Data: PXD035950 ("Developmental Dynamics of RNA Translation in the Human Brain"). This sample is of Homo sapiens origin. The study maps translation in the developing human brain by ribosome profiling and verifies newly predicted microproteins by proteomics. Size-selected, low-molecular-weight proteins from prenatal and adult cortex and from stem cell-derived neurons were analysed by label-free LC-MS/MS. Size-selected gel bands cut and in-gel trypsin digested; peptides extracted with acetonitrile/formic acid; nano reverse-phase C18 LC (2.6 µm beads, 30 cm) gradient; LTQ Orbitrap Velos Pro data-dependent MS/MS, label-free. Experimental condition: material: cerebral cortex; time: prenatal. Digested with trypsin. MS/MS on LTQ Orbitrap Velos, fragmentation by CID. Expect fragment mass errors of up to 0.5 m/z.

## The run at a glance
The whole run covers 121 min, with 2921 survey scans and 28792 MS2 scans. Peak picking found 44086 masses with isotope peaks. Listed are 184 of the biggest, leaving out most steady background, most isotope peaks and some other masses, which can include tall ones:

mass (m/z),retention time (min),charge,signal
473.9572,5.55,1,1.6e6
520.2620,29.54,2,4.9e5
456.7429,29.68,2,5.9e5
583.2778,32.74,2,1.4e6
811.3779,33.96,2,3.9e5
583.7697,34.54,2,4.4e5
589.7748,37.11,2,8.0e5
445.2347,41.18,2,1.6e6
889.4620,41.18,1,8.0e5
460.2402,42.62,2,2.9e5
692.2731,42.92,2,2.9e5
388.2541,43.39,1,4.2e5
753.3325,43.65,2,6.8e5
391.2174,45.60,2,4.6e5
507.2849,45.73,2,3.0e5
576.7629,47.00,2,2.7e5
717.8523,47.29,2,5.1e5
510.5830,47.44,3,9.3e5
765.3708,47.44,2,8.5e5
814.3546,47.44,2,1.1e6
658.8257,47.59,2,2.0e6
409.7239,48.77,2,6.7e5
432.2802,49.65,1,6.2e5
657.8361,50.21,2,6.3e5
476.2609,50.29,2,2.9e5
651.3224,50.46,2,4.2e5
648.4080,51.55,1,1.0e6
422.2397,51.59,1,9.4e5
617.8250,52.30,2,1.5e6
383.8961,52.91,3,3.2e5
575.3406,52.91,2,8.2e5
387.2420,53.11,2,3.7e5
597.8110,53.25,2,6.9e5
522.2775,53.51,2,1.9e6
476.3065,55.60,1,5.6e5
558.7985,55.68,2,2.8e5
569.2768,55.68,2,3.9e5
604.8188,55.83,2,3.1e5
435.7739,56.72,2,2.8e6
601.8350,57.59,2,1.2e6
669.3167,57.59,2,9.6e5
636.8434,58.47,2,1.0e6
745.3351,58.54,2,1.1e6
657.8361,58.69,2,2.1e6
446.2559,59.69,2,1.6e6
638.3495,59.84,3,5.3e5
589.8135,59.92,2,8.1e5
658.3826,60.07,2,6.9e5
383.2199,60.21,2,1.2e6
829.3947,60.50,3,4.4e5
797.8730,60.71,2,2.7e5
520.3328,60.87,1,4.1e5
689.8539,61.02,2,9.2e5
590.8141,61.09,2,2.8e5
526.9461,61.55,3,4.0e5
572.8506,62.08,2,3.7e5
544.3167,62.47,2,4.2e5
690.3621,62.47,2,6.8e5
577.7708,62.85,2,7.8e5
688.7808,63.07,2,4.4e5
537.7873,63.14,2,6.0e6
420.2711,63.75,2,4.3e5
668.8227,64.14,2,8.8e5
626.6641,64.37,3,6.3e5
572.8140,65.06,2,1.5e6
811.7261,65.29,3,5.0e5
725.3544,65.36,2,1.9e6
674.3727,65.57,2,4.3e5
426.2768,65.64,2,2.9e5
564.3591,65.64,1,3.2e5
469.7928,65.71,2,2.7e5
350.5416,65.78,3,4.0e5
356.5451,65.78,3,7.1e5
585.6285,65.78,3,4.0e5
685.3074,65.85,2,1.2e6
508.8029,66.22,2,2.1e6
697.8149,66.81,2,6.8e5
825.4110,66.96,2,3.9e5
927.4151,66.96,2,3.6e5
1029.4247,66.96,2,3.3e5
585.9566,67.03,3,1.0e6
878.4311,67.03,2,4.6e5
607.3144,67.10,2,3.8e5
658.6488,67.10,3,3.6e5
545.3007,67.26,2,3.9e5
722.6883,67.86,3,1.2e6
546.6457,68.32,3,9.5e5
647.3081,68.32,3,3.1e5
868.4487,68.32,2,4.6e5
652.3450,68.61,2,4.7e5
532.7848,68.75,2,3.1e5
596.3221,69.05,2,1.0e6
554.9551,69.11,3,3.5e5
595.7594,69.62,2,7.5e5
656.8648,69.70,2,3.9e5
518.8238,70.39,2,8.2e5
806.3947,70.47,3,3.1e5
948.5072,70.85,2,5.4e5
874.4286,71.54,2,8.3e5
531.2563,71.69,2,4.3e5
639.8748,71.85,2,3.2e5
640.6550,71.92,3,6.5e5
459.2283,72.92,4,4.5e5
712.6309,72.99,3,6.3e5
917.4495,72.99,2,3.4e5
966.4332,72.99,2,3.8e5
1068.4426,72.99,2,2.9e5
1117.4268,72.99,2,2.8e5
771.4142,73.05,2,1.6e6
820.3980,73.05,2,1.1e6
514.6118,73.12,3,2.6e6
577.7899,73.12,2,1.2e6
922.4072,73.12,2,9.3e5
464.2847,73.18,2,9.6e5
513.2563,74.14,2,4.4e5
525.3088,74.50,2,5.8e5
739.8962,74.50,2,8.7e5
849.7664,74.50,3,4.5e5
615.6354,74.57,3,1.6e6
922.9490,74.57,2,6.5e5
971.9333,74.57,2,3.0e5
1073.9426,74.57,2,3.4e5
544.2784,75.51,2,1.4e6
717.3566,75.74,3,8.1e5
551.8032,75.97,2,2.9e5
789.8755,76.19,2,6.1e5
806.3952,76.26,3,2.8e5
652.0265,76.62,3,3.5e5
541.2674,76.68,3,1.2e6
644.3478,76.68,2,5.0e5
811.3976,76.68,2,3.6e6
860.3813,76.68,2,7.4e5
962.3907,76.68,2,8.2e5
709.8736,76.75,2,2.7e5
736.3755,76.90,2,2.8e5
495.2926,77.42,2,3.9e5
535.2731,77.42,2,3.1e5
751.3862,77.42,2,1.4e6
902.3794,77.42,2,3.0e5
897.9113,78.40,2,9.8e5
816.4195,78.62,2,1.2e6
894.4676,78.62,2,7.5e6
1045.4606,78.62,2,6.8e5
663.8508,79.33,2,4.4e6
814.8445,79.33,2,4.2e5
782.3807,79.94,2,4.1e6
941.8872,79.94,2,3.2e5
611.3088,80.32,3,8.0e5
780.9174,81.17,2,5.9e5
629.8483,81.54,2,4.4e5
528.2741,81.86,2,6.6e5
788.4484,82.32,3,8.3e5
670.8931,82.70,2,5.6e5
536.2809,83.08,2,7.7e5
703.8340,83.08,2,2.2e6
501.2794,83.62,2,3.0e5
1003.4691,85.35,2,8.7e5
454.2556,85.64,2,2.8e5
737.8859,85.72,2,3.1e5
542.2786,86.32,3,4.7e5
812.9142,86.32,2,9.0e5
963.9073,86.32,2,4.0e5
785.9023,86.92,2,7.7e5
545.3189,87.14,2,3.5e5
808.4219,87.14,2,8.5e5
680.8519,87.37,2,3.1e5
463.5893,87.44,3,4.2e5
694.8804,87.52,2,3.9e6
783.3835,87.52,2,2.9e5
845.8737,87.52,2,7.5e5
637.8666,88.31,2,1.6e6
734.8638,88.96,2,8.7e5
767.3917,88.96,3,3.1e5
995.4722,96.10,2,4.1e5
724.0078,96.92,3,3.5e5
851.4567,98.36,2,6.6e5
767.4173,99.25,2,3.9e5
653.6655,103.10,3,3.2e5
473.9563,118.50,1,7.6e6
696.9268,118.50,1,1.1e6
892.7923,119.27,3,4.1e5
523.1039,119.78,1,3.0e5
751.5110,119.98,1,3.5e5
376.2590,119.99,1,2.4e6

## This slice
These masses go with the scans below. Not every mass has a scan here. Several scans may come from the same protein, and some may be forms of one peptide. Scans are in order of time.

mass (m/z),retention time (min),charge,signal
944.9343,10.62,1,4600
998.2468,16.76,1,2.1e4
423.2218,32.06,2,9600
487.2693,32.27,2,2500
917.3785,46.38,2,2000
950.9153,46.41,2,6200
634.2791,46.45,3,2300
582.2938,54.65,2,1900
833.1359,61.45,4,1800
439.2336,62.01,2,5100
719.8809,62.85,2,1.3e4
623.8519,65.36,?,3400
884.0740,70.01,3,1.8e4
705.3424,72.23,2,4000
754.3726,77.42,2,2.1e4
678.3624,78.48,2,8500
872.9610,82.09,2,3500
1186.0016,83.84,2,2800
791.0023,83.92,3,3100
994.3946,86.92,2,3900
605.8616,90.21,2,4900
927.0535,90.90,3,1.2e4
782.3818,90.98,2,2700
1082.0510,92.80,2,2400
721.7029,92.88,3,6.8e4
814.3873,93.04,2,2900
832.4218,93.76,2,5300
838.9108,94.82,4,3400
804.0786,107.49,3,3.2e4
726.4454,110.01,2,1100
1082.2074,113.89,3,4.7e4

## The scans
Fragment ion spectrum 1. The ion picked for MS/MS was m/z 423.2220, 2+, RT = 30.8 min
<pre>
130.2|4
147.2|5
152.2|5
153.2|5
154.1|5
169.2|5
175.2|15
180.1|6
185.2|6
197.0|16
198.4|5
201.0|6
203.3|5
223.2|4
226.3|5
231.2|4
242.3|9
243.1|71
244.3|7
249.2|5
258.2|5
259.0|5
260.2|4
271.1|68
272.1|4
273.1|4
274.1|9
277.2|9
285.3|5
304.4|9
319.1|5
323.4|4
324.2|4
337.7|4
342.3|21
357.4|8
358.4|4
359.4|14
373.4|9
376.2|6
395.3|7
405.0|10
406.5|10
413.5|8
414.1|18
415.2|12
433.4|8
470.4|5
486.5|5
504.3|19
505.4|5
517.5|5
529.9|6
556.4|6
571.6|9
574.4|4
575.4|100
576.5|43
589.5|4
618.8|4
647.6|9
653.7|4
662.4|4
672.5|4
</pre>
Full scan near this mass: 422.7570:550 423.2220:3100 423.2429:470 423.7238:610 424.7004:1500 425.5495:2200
Fragment matches: y1+ (175.2); a2+ (185.2); y2+ (304.4); b3-H2O+ (324.2); b3+ (342.3); b4-H2O+ (395.3); b4+ (413.5); y3+ (433.4); y4+ (504.3); y4+ isotope (505.4)
Top candidate: LVEAEER
Match confidence: fairly high, 85%

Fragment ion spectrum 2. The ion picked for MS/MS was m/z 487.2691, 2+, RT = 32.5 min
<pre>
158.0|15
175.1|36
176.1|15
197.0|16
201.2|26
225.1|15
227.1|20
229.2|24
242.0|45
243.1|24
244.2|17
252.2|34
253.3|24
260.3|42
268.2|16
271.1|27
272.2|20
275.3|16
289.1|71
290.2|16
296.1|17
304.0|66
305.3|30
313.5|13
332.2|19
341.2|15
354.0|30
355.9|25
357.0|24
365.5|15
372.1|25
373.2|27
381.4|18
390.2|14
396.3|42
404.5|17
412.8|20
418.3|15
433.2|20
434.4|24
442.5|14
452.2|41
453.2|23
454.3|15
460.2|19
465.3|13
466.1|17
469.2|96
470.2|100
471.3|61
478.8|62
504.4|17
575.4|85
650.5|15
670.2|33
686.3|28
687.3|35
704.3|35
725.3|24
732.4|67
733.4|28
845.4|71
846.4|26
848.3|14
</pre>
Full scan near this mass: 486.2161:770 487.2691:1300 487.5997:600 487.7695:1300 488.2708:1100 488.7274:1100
Against scan 1, this peptide measures about 128.09 Da heavier. Shared peaks include scan 1's y1+, y2+ and y3+. Moved by the same mass: that scan's b3+ to 470.2 (b4+ here).
Fragment matches: y1-NH3+ (158.0); y1+ (175.1); b2-NH3+ (225.1); b2+ (242.0); y2+ (304.0); b3+ (341.2); y3+ (433.2); b4-H2O+ (452.2); b4+ (470.2); b6+ (670.2); y6+ (732.4); y6+ isotope (733.4); y7+ (845.4); y7+ isotope (846.4)
Top candidate: KLVEAEER
Match confidence: high, 99%

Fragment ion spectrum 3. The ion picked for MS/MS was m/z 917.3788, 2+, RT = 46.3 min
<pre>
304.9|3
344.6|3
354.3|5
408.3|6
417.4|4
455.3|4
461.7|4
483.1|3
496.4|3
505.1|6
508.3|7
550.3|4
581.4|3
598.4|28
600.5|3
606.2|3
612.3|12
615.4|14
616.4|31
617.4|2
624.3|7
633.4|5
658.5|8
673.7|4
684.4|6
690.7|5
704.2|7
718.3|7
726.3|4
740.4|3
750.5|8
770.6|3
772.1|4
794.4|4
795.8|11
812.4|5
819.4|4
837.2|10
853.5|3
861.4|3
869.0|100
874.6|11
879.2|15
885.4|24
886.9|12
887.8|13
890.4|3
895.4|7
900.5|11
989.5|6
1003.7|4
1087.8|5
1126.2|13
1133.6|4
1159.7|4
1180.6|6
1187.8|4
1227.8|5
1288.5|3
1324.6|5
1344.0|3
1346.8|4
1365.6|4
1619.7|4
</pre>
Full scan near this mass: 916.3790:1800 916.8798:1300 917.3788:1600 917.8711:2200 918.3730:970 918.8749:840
Fragment matches: none
Top candidate: unknown

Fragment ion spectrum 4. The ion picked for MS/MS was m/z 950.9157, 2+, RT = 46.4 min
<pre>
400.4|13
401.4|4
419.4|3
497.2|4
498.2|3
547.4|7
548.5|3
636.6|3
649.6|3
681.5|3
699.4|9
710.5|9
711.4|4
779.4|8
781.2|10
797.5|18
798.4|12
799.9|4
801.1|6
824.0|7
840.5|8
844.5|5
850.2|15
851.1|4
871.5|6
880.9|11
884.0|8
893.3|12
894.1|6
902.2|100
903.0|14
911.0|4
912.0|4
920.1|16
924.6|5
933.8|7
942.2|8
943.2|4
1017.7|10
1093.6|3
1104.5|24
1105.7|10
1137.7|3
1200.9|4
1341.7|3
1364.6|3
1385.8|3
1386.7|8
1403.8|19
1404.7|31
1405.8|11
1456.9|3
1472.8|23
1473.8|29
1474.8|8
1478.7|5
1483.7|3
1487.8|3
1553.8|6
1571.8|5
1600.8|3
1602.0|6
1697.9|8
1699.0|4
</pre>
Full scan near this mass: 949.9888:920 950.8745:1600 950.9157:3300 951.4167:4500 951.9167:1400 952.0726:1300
Fragment matches: b4-H3PO4+ or y4-H2O+ (400.4); y5+ (547.4); y5+ isotope (548.5); b7-H3PO4+ (699.4); y6+ (710.5); y6+ isotope (711.4); b7-H2O+ (779.4); b7+ or y7+ (797.5); y15++ (850.2); parent-H3PO4++ (902.2); b9-NH3+ (924.6); parent-H2O++ (942.2); y9+ (1017.7); b11-H3PO4+ (1093.6); b10+ or y10+ (1104.5); y13-NH3+ (1386.7); y13+ (1403.8); y14-H3PO4+ (1472.8); b13+ (1483.7); y14-NH3+ (1553.8); y15-H3PO4+ (1600.8); b15+ (1697.9)
Top candidate: TTKS(ph)PSDSGYSYETIGK
Match confidence: fairly high, 95%

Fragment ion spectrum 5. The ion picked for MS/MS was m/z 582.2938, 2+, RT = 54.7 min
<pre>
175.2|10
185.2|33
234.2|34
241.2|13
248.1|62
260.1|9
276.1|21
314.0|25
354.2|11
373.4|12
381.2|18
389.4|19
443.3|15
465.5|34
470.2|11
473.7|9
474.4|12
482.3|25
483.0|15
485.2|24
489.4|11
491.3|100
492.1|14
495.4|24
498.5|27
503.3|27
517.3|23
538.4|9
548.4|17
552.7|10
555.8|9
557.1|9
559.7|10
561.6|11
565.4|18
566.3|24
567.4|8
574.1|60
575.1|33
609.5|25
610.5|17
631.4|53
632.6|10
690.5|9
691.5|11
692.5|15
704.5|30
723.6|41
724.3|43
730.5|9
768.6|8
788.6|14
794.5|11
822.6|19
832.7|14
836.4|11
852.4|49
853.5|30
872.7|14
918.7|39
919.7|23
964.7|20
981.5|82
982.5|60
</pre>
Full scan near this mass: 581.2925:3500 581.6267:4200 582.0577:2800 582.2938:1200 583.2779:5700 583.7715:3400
Fragment matches: none
Top candidate: none found

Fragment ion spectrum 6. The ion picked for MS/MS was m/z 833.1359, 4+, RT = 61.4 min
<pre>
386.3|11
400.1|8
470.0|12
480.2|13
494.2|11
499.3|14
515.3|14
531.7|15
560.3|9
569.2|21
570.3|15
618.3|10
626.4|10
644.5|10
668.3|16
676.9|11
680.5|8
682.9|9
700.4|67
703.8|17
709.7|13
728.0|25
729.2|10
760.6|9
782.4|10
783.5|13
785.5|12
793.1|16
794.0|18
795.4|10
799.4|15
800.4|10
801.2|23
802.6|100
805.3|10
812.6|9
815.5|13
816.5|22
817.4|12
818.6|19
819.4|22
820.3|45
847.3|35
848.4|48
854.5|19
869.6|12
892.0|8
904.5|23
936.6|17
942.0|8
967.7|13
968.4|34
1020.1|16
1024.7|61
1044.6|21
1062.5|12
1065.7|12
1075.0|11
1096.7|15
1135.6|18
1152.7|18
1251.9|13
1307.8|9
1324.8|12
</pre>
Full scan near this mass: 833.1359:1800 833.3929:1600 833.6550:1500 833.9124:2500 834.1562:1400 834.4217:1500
Fragment matches: none
Top candidate: no reliable match

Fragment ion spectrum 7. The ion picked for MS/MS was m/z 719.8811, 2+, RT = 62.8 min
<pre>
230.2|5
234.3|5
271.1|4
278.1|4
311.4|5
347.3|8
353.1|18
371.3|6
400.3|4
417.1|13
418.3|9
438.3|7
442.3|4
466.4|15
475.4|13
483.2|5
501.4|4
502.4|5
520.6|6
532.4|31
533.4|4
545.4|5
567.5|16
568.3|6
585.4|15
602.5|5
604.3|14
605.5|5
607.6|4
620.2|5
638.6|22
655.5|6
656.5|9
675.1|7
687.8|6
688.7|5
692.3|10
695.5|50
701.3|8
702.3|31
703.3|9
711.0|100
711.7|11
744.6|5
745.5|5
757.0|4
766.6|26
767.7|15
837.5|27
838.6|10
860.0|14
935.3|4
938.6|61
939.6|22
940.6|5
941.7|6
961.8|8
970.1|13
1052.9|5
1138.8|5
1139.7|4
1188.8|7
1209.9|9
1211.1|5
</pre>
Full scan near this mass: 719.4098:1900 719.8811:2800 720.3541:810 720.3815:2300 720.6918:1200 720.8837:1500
Fragment matches: b2+ (230.2); y2+ (234.3); y3+ (347.3); b4-NH3+ (371.3); y4+ (475.4); b5+ (501.4); y5+ (532.4); y5+ isotope (533.4); b6-NH3+ (585.4); b6+ (602.5); y12++ (605.5); b7-H2O+ (655.5); y6+ (695.5); parent-H2O++ (711.0); b8+ (744.6); y7+ (766.6); y7+ isotope (767.7); y8+ (837.5); y8+ isotope (838.6); y9+ (938.6); y9+ isotope (939.6); y11+ (1138.8); y11+ isotope (1139.7); b12-NH3+ (1188.8); y12+ (1209.9); y12+ isotope (1211.1)
Top candidate: QTASLTAAYGQLSK
Match confidence: high, 99%

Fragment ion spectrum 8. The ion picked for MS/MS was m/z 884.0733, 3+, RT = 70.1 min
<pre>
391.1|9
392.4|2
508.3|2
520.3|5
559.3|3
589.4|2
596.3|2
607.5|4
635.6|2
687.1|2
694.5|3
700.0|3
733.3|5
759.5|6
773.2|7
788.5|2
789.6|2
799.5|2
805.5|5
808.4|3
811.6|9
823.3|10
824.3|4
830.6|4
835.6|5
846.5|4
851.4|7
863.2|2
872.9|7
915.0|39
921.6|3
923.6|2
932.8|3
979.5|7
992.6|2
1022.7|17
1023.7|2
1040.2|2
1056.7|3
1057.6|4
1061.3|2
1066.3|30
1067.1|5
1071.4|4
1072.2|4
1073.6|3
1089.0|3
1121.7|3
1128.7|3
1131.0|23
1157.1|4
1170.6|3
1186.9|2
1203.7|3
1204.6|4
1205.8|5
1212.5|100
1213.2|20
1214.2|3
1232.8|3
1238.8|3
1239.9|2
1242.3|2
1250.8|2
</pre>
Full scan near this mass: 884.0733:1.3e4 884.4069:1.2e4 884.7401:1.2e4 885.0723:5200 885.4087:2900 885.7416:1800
Fragment matches: b3+ (391.1); y4+ (508.3); b4+ (520.3); y11++ (635.6); b6+ (694.5); y7+ (811.6); b7+ (823.3); b7+ isotope (824.3); y14++ (830.6); y18++ or b18++ (1022.7); y19++ (1066.3); y10+ (1170.6); y21++ (1212.5); b22++ (1238.8)
Top candidate: VQYESSEPADFKVDEDGM(ox)VYAVR
Match confidence: high, 99%

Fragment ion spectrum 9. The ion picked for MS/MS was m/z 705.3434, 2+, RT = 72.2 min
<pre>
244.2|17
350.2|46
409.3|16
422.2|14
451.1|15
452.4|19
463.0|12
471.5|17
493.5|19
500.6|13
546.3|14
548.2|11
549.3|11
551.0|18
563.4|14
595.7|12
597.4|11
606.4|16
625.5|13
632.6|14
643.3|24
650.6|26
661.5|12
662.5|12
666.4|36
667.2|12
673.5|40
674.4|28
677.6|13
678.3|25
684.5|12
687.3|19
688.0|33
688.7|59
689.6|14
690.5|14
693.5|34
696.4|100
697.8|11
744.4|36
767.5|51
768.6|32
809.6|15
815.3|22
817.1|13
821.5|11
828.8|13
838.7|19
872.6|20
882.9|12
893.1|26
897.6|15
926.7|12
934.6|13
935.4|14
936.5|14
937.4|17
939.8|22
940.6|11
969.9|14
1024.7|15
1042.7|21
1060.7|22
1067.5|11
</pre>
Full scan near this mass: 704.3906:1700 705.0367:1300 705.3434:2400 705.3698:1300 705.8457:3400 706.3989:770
Fragment matches: y3+ (350.2); b4+ (471.5); b6-H2O+ (625.5); b6+ (643.3); y6+ (666.4); y6+ isotope (667.2); parent-H2O++ (696.4); b7+ (744.4); y7+ (767.5); y7+ isotope (768.6); y8-NH3+ (821.5); y8+ (838.7); b8+ (872.6); b10+ (1060.7)
Top candidate: EIEVTATQSTPSF
Match confidence: high, 99%

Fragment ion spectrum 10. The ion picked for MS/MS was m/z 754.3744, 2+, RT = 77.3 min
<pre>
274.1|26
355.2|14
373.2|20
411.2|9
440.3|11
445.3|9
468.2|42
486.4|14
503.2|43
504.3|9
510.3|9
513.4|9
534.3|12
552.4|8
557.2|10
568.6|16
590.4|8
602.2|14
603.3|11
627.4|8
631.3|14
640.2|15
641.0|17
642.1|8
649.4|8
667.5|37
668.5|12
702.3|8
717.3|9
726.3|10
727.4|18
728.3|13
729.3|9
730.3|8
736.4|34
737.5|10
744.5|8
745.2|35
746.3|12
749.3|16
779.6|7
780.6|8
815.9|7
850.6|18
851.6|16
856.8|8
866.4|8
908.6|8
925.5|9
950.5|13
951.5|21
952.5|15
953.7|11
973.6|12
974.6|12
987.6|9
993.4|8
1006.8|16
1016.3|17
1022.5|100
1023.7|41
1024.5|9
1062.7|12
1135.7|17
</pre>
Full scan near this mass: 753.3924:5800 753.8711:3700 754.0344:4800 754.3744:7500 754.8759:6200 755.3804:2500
Fragment matches: y2+ (274.1); b4-H2O+ (355.2); b4+ (373.2); b5-H2O+ (468.2); b5+ (486.4); y4+ (503.2); y4+ isotope (504.3); y10++ (568.6); y5+ (602.2); b7-H2O+ or y12++ (640.2); parent-H2O++ (745.2); y6+ (749.3); y7+ (850.6); b10-H2O+ (987.6); y9+ (1022.5); y9+ isotope (1023.7); y10+ (1135.7)
Top candidate: DLGSLN(deam)GTFVNDVR
Match confidence: fairly high, 95%

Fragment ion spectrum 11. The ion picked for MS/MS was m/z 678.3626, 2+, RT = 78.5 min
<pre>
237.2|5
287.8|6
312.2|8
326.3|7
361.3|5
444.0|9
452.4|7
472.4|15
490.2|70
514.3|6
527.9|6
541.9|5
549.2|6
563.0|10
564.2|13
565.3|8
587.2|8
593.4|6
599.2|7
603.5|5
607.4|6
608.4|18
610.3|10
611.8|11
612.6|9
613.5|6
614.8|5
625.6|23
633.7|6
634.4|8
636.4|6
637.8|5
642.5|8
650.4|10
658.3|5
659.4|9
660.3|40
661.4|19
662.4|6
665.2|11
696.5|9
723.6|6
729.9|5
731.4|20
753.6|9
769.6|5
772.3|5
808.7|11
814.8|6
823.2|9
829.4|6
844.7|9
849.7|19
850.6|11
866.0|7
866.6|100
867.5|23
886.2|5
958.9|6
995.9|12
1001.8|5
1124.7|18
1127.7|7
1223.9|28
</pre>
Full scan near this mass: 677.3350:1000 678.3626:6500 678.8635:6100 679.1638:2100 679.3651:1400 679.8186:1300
Fragment matches: y3+ (361.3); y4-H2O+ (472.4); y4+ (490.2); y5+ (603.5); b6-H2O+ (607.4); b6-NH3+ (608.4); b6+ (625.6); y6-H2O+ (642.5); y6+ (660.3); y6+ isotope (661.4); b7+ (696.5); y7+ (731.4); b8+ (753.6); y8+ (844.7); b9-NH3+ (849.7); b9-NH3+ isotope (850.6); b9+ (866.6); b9+ isotope (867.5); b10+ (995.9); b11+ (1124.7); b12+ (1223.9)
Top candidate: LAVNNIAGIEEVN
Match confidence: high, 99%

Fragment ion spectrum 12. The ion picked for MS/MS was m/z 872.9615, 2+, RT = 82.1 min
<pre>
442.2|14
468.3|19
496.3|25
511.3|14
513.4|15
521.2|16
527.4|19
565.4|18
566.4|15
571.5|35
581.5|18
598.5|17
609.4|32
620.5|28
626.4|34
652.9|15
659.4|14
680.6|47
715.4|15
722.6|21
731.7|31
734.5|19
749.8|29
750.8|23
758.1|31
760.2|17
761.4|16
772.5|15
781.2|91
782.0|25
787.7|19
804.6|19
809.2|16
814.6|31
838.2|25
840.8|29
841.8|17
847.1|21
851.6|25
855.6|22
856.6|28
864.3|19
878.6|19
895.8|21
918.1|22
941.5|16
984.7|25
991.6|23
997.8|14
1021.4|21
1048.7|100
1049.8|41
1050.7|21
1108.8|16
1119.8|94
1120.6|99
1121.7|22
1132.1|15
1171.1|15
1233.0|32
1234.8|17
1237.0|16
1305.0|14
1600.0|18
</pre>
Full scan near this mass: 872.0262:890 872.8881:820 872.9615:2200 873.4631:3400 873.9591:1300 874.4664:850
Fragment matches: b5-NH3+ or y8++ (496.3); b5+ (513.4); y4+ (521.2); a6+ (598.5); b6-NH3+ (609.4); y5+ (620.5); b6+ (626.4); b7-NH3+ (680.6); y13++ (731.7); y14++ (781.2); parent-H2O++ (864.3); y7+ (878.6); y8+ (991.6); y9+ (1048.7); y9+ isotope (1049.8); y10+ (1119.8); y11+ (1233.0)
Top candidate: LAVN(deam)NIAGIEEVNM(ox)IK
Match confidence: low, 60%
Next best: LAVNN(deam)IAGIEEVNM(ox)IK, low, 40%
The peaks do not settle the modification site.

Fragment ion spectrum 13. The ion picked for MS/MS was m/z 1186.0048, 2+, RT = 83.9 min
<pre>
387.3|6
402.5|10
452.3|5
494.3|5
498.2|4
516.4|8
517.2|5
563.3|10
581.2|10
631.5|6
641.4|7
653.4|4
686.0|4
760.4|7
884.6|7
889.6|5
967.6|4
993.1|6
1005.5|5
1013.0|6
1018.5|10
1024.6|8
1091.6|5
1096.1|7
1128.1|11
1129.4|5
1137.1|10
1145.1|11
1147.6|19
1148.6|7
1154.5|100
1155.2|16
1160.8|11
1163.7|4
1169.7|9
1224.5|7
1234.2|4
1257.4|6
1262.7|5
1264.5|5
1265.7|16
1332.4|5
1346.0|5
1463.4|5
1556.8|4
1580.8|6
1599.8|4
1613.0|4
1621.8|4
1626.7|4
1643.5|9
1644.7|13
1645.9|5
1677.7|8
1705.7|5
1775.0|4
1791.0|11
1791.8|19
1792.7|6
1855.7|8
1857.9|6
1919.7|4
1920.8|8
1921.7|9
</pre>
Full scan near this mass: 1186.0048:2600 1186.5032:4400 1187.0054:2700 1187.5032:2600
Fragment matches: y3+ (387.3); b4+ (452.3); y4-H2O+ (498.2); y4+ (516.4); b5-H2O+ (563.3); b5+ (581.2); y5+ (631.5); y6+ (760.4); y7+ (889.6); y8+ (1018.5); y16++ (1024.6); b9-H2O+ (1091.6); y9+ (1147.6); y9+ isotope (1148.6); b10+ (1224.5); y10+ (1262.7); y12+ (1556.8); y13-NH3+ (1626.7); y13+ (1643.5); y14+ (1791.0); b15+ (1855.7); y15+ (1919.7)
Top candidate: (pyro)-QPDKEFSFM(ox)DEEEEDEIRV
Match confidence: high, 99%

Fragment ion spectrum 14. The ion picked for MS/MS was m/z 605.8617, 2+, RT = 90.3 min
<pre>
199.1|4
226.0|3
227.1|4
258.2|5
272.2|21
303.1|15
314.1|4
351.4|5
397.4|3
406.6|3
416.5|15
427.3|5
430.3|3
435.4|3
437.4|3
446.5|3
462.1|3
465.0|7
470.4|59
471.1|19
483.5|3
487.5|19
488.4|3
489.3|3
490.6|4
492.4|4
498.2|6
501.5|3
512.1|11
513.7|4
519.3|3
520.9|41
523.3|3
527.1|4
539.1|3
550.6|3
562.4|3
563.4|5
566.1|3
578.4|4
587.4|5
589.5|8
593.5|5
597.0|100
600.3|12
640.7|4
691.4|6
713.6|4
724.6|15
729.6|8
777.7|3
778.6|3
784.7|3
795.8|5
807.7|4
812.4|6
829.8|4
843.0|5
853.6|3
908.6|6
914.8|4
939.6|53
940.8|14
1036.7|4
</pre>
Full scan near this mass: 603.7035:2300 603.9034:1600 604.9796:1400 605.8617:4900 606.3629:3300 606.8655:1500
Fragment matches: b3+ (272.2); y2+ (303.1); b4-H2O+ (351.4); y3+ (416.5); y8++ (470.4); y4+ (487.5); y4+ isotope (488.4); y9-H2O++ (512.1); y9++ (520.9); b6-H2O+ (593.5); parent-H2O++ (597.0); y5+ (600.3); b7+ (724.6); y6+ (729.6); b9+ (908.6); y8+ (939.6); y8+ isotope (940.8); b10+ (1036.7)
Top candidate: GLTPLELALQR
Match confidence: high, 99%

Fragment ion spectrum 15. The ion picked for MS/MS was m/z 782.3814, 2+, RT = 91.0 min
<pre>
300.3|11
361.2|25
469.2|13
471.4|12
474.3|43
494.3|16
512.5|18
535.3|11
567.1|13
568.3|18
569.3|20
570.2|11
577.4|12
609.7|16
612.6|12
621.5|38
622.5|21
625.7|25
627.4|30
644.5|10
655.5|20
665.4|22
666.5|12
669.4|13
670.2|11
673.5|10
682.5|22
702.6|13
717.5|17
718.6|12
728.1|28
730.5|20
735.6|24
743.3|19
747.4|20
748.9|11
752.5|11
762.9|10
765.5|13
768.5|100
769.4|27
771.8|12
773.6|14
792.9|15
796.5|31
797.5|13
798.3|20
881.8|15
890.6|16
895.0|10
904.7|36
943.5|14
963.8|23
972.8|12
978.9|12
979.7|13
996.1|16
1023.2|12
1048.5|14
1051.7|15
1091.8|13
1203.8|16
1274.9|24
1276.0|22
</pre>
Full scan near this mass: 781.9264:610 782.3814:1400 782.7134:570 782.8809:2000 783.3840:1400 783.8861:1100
Fragment matches: y3+ (361.2); y4+ (474.3); b5+ (569.3); y5+ (621.5); y5+ isotope (622.5); b6-H2O+ (665.4); b6-H2O+ isotope (666.5); y6+ (768.5); y6+ isotope (769.4); parent-H2O++ (773.6); b7+ (796.5); b7+ isotope (797.5); y7+ (881.8); b8+ (943.5); b10+ (1203.8); b11+ (1274.9); b11+ isotope (1276.0)
Top candidate: (pyro)-QQQNSNIFFLADR
Match confidence: high, 99%

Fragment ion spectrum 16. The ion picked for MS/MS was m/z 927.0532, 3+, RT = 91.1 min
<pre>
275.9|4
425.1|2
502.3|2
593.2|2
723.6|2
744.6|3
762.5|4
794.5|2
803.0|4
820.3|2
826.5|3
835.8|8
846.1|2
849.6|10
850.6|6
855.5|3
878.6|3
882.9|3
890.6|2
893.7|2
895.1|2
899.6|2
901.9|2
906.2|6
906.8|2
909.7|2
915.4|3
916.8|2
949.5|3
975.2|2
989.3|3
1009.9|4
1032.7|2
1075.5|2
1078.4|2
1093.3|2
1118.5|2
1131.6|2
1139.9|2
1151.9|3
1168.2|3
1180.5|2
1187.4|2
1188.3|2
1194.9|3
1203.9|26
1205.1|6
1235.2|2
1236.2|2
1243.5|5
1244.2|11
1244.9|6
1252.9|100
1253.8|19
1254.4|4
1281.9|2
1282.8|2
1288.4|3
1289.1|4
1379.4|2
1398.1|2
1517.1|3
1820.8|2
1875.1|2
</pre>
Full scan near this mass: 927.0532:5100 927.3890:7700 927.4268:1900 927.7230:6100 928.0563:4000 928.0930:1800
Fragment matches: b3+ (275.9); b5+ (502.3); y22+++ (835.8); b18++ (989.3); b21++ (1118.5); y21++ or y22-H3PO4++ (1203.9); y22-H2O++ (1243.5); y22++ (1252.9); y15+ (1820.8)
Top candidate: M(ox)GAPESGLAEYLFDKHTLGDSDNES(ph)
Match confidence: medium, 80%
Next best: M(ox)GAPESGLAEYLFDKHTLGDS(ph)DNES, very low, 10%
The peaks do not settle the modification site.

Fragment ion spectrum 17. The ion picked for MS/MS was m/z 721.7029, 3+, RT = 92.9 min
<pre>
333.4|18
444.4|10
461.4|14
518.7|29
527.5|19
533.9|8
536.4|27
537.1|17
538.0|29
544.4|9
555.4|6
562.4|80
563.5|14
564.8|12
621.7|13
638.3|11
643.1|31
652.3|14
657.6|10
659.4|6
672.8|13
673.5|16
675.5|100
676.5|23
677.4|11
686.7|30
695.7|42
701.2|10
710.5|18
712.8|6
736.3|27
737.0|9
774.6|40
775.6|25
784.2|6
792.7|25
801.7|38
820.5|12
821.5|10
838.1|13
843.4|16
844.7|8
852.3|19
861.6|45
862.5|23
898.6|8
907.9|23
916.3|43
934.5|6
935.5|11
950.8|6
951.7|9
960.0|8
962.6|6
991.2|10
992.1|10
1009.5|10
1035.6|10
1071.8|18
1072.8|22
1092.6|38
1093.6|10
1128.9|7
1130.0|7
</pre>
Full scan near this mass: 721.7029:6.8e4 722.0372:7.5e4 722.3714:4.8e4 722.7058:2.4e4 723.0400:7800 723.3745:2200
Fragment matches: y3+ (333.4); y4-NH3+ (444.4); y4+ (461.4); y10++ (536.4); b9-H2O++ (538.0); b4+ (544.4); y5+ (562.4); y5+ isotope (563.5); b11-H2O++ (643.1); y13++ (672.8); b5+ (673.5); y6+ (675.5); y6+ isotope (676.5); b12++ (695.7); y7+ (774.6); y7+ isotope (775.6); b14++ (801.7); b6+ (820.5); b15++ (852.3); y8+ (861.6); y8+ isotope (862.5); b16++ (916.3); b7+ (934.5); b17-H2O++ (950.8); b8+ (1035.6); y10+ (1071.8); b9+ (1092.6); b9+ isotope (1093.6); y11+ (1128.9); y11+ isotope (1130.0)
Top candidate: REEEEFNTGPLSVLTQSVK
Match confidence: high, 99%

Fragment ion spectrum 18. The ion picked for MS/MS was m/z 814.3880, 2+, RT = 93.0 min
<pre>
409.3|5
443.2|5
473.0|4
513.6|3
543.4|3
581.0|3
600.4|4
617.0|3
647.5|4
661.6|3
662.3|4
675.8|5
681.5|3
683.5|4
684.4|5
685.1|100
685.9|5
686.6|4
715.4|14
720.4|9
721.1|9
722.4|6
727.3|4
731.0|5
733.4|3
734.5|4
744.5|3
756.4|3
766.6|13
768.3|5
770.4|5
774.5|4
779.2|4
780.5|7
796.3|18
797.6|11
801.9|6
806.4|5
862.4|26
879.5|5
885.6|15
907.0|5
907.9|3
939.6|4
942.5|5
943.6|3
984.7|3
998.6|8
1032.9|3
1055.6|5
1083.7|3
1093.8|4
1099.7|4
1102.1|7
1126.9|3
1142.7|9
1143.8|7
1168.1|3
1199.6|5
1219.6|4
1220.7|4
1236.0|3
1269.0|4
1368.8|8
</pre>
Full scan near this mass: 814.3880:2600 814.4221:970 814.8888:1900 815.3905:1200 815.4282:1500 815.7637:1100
Fragment matches: y3+ (409.3); y12++ (685.1); a8+ (715.4); y13++ (720.4); y6-NH3+ (797.6); y7+ (885.6); y8+ (998.6); y9+ (1055.6); y10+ (1142.7); y10+ isotope (1143.8); y12+ (1368.8)
Top candidate: MGAPESGLAEYLFDK
Match confidence: high, 99%

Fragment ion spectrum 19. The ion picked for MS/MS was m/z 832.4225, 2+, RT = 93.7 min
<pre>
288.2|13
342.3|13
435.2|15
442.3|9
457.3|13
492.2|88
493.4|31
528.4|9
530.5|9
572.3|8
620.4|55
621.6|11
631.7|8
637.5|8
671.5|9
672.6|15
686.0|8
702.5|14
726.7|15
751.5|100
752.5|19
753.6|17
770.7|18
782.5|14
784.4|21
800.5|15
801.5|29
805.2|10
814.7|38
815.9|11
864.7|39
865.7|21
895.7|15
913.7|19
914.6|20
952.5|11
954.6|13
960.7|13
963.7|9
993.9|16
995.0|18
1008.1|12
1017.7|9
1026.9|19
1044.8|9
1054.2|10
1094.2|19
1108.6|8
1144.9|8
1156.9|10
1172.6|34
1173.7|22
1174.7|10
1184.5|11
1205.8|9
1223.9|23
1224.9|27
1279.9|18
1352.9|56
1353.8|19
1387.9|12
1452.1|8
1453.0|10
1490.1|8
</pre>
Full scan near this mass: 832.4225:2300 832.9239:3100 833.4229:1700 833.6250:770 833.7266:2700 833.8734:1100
Fragment matches: y2+ (288.2); y3+ (435.2); y4+ (492.2); y4+ isotope (493.4); a5+ (528.4); y5+ (620.4); y5+ isotope (621.6); b6+ (671.5); y12++ (726.7); y6+ (751.5); y6+ isotope (752.5); b7-H2O+ (782.5); b7+ (800.5); y7+ (864.7); y7+ isotope (865.7); b8-H2O+ (895.7); b8+ (913.7); y8+ (993.9); b9+ (1044.8); y9+ (1108.6); b10+ (1172.6); b10+ isotope (1173.7); y10-H2O+ (1205.8); y10+ (1223.9); y11+ (1352.9); y11+ isotope (1353.8); y12+ (1452.1); b13+ (1490.1)
Top candidate: VLVEDDEIMQGFIR
Match confidence: high, 99%

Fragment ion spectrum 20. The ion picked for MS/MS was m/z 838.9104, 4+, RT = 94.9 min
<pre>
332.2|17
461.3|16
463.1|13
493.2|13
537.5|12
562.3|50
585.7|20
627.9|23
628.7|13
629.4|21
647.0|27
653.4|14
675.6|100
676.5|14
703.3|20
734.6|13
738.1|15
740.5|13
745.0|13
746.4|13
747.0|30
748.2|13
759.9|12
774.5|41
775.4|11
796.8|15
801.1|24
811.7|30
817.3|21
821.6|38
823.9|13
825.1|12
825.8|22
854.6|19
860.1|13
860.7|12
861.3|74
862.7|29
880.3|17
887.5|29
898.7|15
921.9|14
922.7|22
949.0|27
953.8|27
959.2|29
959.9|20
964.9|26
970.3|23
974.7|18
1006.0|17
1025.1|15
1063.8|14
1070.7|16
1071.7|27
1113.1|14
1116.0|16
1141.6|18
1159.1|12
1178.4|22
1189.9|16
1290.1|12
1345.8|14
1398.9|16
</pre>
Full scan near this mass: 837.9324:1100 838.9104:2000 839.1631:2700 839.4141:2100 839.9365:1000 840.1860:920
Fragment matches: y4+ (461.3); y5+ or b5+ (562.3); y6+ (675.6); y6+ isotope (676.5); b12++ or y14-NH3++ (738.1); y14++ (746.4); y7+ (774.5); y7+ isotope (775.4); b22+++ (860.7); y8+ (861.3); y9+ (974.7); y10+ (1071.7); b18++ (1113.1); b19++ (1141.6); b22++ (1290.1); b11+ (1345.8)
Top candidate: SEM(ox)TPEELQKREEEEFN(deam)TGPLSVLTQSVK
Match confidence: low, 45%
Next best: SEM(ox)TPEELQ(deam)KREEEEFNTGPLSVLTQSVK, very low, 30%
The peaks do not settle the modification site.

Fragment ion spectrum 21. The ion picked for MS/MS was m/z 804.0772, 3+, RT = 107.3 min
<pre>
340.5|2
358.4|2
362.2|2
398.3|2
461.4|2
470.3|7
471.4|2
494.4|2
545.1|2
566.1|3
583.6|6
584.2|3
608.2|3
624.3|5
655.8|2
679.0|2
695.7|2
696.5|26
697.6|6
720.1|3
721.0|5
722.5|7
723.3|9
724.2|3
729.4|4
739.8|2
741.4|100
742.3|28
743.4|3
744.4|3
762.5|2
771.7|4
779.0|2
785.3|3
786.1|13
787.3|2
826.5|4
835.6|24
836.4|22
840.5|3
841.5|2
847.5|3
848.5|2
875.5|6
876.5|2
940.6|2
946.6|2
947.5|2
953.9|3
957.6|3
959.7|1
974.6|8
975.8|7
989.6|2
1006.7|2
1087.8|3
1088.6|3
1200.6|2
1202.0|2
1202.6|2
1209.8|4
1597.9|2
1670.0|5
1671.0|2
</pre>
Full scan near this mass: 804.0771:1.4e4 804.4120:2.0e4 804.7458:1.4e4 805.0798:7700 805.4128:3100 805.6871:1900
Fragment matches: b4+ (470.3); b4+ isotope (471.4); b5+ (583.6); b6+ (696.5); b6+ isotope (697.6); y8-H2O+ (723.3); y8-H2O+ isotope (724.2); y8+ (741.4); y8+ isotope (742.3); b14++ (786.1); b15-H2O++ (826.5); b15++ (835.6); y9+ (840.5); y9+ isotope (841.5); b11+ (1209.8); b15+ (1670.0); b15+ isotope (1671.0)
Top candidate: LDQILLN(deam)GNNITM(ox)LVPGGEGPEV
Match confidence: low, 50%
Next best: LDQ(deam)ILLNGNNITM(ox)LVPGGEGPEV, very low, 15%; LDQILLNGNN(deam)ITM(ox)LVPGGEGPEV, very low, 5%; LDQILLNGN(deam)NITM(ox)LVPGGEGPEV, very low, 5%
The peaks do not settle the modification site.

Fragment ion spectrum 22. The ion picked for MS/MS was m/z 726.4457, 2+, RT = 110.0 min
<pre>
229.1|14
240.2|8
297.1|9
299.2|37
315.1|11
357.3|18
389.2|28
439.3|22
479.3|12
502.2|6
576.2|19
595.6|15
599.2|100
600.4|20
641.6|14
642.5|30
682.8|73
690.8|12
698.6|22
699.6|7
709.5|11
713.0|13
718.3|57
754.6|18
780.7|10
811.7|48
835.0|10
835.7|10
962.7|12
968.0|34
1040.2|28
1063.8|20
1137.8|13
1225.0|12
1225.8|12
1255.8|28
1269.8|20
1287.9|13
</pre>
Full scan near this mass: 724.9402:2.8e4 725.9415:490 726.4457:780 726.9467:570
Fragment matches: y3+ (389.2); y4+ (502.2); y5+ (599.2); y5+ isotope (600.4); b7+ (641.6); y6+ (698.6); y6+ isotope (699.6); b8+ (754.6); y7+ (811.7); b9-H2O+ (835.7); y9+ (968.0); b11+ (1063.8); y11+ (1137.8); y12+ (1225.0); b13-H2O+ (1287.9)
Top candidate: NISIGGVLVPLELK
Match confidence: high, 99%

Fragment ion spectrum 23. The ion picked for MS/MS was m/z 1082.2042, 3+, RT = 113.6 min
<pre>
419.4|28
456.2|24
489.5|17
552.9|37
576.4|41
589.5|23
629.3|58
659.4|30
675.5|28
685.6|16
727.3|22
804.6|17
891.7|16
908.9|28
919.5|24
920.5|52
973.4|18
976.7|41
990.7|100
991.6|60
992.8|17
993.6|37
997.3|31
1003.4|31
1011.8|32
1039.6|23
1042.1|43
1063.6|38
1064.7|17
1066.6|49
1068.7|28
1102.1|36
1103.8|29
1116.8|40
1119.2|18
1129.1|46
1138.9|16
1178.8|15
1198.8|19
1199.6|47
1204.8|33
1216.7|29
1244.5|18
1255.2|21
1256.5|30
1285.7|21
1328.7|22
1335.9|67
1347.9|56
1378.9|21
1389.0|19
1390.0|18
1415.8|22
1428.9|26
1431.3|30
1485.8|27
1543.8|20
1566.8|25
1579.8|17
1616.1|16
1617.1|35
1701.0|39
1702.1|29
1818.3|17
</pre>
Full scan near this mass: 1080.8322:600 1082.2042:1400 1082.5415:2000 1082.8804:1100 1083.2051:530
Fragment matches: y5+ (489.5); y6+ (576.4); y7+ (675.5); y8+ (804.6); y18++ (908.9); y9+ (919.5); b19-H2O++ (976.7); y10+ (990.7); y10+ isotope (991.6); b11-NH3+ (1066.6); y11+ (1103.8); b22-H2O++ (1119.2); b12+ (1198.8); y12+ (1204.8); b25++ (1285.7); y27++ (1347.9); b27++ (1378.9); y14+ (1389.0); y14+ isotope (1390.0); b14+ (1428.9); b15+ (1543.8)
Top candidate: HLSNVSSTGSIDMVDSPQ(deam)LATLADEVSASLAK
Match confidence: low, 45%
Next best: HLSN(deam)VSSTGSIDMVDSPQLATLADEVSASLAK, very low, 25%; HLSNVSSTGSIDMVDSPQLATLADEVSASLAK as its M+1 isotope, very low, 10%

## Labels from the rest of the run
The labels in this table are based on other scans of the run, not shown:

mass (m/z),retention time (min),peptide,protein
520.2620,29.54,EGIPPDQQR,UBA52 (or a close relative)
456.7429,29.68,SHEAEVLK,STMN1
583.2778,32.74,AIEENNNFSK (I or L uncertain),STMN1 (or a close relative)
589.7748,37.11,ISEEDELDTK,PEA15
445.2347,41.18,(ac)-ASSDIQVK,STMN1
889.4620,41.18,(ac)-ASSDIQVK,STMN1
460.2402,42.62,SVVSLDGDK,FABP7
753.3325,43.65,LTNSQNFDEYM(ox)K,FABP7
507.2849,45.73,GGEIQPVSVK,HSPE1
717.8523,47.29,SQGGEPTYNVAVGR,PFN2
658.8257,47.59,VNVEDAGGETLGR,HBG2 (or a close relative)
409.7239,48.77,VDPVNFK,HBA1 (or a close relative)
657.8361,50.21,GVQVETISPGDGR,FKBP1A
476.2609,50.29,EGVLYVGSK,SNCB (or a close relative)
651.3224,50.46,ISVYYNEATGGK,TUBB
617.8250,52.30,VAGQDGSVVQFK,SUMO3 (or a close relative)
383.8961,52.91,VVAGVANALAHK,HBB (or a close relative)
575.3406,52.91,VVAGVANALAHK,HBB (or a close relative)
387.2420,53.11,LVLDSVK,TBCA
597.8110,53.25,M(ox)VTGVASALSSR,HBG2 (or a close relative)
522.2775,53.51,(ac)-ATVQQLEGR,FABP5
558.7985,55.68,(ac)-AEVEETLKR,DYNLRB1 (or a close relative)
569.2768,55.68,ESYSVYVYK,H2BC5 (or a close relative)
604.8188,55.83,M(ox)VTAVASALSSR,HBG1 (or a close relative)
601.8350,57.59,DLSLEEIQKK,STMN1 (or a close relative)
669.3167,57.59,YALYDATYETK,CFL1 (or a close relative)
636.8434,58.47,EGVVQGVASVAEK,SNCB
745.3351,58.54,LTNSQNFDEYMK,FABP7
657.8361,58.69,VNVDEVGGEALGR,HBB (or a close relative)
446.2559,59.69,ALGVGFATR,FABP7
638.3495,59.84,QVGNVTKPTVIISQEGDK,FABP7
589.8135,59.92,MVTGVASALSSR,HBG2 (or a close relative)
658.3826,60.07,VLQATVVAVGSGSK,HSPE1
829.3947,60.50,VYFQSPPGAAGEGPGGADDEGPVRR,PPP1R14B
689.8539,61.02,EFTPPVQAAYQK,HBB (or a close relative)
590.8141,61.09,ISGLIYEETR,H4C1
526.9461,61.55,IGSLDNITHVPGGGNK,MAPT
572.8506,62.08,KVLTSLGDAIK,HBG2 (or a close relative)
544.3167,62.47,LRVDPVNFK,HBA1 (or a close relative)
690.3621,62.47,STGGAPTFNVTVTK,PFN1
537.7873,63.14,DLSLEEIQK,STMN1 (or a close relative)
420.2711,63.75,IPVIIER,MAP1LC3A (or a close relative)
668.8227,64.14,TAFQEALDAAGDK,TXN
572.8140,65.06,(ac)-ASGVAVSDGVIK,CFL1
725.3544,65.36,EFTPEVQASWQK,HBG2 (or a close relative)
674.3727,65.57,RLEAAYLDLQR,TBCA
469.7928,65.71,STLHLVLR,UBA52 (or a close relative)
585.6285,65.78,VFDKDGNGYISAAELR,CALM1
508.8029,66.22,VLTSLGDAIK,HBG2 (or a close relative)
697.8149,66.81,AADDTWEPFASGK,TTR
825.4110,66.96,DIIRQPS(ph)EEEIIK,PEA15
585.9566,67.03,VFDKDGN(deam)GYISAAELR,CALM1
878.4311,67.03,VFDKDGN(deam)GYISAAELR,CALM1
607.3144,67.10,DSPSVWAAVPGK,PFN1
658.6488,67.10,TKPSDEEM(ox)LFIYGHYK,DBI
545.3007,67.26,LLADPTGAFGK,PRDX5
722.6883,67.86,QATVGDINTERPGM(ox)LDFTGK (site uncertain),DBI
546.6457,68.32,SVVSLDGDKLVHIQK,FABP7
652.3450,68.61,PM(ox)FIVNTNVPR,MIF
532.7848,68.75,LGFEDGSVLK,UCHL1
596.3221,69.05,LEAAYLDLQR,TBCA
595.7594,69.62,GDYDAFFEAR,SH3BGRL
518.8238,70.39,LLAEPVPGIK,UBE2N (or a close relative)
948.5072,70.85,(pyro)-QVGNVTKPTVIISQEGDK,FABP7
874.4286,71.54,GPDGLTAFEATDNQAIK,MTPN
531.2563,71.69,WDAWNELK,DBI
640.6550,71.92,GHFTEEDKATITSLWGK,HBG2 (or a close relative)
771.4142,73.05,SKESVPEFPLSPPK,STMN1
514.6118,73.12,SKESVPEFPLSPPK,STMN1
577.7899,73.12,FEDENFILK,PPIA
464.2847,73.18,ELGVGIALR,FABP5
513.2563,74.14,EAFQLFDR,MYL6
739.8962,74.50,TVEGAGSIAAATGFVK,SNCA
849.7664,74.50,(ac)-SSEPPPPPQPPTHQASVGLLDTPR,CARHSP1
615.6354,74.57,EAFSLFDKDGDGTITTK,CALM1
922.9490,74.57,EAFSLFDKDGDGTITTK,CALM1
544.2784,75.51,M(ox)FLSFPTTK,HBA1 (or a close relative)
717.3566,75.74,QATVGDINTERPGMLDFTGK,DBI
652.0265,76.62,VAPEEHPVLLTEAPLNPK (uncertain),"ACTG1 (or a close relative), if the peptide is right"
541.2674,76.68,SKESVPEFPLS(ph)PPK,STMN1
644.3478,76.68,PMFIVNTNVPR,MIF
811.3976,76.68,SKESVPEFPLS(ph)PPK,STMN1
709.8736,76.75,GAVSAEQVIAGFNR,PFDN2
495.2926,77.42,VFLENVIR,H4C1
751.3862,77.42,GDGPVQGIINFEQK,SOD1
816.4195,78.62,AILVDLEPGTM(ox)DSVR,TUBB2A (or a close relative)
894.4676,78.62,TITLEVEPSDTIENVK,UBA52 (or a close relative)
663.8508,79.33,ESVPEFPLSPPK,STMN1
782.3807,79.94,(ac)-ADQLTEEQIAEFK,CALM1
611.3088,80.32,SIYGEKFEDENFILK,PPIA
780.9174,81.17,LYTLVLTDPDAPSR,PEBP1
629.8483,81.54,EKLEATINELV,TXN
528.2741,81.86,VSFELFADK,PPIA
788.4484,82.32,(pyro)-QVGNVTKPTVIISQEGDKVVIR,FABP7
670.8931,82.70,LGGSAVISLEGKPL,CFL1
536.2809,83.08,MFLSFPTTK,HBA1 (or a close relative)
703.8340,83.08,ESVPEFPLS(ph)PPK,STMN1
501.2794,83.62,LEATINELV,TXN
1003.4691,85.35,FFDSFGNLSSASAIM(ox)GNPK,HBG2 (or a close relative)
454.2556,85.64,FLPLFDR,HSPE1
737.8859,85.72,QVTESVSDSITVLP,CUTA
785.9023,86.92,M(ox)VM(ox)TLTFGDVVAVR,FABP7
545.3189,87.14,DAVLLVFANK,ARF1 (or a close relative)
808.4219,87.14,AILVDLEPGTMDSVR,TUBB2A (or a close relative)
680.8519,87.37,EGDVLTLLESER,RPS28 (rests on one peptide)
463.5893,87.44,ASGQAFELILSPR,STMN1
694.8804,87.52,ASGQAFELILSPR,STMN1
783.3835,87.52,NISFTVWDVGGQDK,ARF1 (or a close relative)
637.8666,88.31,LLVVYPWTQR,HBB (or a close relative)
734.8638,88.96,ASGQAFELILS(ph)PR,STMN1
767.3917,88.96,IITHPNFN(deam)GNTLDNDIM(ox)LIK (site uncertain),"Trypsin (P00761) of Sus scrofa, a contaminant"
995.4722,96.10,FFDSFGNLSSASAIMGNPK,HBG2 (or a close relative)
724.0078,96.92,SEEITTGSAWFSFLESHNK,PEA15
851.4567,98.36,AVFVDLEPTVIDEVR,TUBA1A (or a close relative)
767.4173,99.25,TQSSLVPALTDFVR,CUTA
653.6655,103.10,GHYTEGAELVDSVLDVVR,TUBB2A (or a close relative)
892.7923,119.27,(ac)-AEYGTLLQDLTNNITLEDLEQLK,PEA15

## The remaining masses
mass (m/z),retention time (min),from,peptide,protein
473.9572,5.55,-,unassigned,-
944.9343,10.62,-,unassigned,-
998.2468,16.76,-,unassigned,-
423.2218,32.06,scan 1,LVEAEER,CIT
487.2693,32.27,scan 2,KLVEAEER,CIT
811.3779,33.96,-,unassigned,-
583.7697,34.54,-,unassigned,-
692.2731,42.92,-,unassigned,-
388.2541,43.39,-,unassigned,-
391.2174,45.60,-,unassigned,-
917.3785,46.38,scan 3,unassigned,-
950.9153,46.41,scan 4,TTKS(ph)PSDSGYSYETIGK,MAP1B
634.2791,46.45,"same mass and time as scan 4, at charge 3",TTKS(ph)PSDSGYSYETIGK,MAP1B
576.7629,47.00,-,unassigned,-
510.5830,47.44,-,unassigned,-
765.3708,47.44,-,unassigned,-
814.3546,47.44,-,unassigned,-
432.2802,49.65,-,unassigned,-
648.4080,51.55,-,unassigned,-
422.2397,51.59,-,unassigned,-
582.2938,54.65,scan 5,unassigned,-
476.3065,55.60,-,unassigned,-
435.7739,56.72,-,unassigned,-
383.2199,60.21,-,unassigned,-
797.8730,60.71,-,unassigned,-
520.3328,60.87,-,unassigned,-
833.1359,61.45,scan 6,unassigned,-
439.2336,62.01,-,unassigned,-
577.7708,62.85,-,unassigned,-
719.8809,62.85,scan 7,QTASLTAAYGQLSK,MAP4
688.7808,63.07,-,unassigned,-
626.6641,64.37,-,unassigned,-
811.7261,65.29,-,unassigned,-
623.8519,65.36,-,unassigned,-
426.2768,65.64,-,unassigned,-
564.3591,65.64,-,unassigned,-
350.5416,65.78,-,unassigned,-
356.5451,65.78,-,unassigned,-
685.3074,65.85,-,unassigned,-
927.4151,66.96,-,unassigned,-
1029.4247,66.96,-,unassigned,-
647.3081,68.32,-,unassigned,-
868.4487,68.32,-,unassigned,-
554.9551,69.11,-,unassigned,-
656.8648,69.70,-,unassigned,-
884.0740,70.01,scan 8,VQYESSEPADFKVDEDGM(ox)VYAVR,CDH2
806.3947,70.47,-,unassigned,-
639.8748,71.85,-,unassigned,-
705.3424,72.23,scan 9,EIEVTATQSTPSF,MAP4
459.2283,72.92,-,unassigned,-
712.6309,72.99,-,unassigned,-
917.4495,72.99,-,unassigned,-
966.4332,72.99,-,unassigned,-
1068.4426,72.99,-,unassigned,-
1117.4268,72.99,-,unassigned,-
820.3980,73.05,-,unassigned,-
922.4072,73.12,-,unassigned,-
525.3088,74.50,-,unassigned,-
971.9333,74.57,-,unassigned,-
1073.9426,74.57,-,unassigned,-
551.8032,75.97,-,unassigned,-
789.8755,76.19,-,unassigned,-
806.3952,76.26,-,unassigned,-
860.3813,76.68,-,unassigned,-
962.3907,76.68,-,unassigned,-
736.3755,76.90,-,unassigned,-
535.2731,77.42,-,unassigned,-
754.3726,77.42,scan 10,DLGSLN(deam)GTFVNDVR,CEP170
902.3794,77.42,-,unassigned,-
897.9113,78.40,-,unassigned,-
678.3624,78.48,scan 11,LAVNNIAGIEEVN,BTF3L4
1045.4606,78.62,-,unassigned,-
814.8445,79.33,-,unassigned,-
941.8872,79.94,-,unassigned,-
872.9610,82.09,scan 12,LAVN(deam)NIAGIEEVNM(ox)IK (site uncertain),BTF3L4
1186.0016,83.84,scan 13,(pyro)-QPDKEFSFM(ox)DEEEEDEIRV,CDC42EP4
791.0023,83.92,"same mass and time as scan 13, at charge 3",(pyro)-QPDKEFSFM(ox)DEEEEDEIRV,CDC42EP4
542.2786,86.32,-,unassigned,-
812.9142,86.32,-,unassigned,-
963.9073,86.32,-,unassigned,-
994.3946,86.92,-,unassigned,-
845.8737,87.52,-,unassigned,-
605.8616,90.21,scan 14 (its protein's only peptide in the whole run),GLTPLELALQR,CDKN2D (rests on one peptide)
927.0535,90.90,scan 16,M(ox)GAPESGLAEYLFDKHTLGDSDNES(ph) (site uncertain),FTH1
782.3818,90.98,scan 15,(pyro)-QQQNSNIFFLADR,ASDURF
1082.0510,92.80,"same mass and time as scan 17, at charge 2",REEEEFNTGPLSVLTQSVK,SNRPD2
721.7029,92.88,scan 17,REEEEFNTGPLSVLTQSVK,SNRPD2
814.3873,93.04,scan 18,MGAPESGLAEYLFDK,FTH1
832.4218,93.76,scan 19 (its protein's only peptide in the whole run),VLVEDDEIMQGFIR,PAEP (rests on one peptide)
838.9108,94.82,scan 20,SEM(ox)TPEELQKREEEEFN(deam)TGPLSVLTQSVK (only a guess),"SNRPD2, if the peptide is right"
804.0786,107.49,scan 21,LDQILLN(deam)GNNITM(ox)LVPGGEGPEV (uncertain),"LSM5, if the peptide is right"
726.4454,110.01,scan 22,NISIGGVLVPLELK,CNRIP1
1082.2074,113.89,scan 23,HLSNVSSTGSIDMVDSPQ(deam)LATLADEVSASLAK (only a guess),"MAPT, if the peptide is right"
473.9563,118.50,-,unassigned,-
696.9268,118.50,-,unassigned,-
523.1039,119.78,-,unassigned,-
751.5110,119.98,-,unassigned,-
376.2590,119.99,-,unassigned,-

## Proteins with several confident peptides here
- Scans 1 and 2: 2 peptides of Isoform 4 of Citron Rho-interacting kinase (CIT, O14578-4). These scans cover residues 689-696 of its 2069 residues.
- Scans 7 and 9: 2 peptides of Isoform 3 of Microtubule-associated protein 4 (MAP4, P27816-3). These scans cover residues 7-20 and 469-481 of its 539 residues.
- Scans 11 and 12: 2 peptides of Transcription factor BTF3 homolog 4 (BTF3L4, Q96K17). These scans cover residues 46-61 of its 158 residues.
- Scans 16 and 18: 2 peptides of Ferritin heavy chain (FTH1, P02794). These scans cover residues 159-183 of its 183 residues.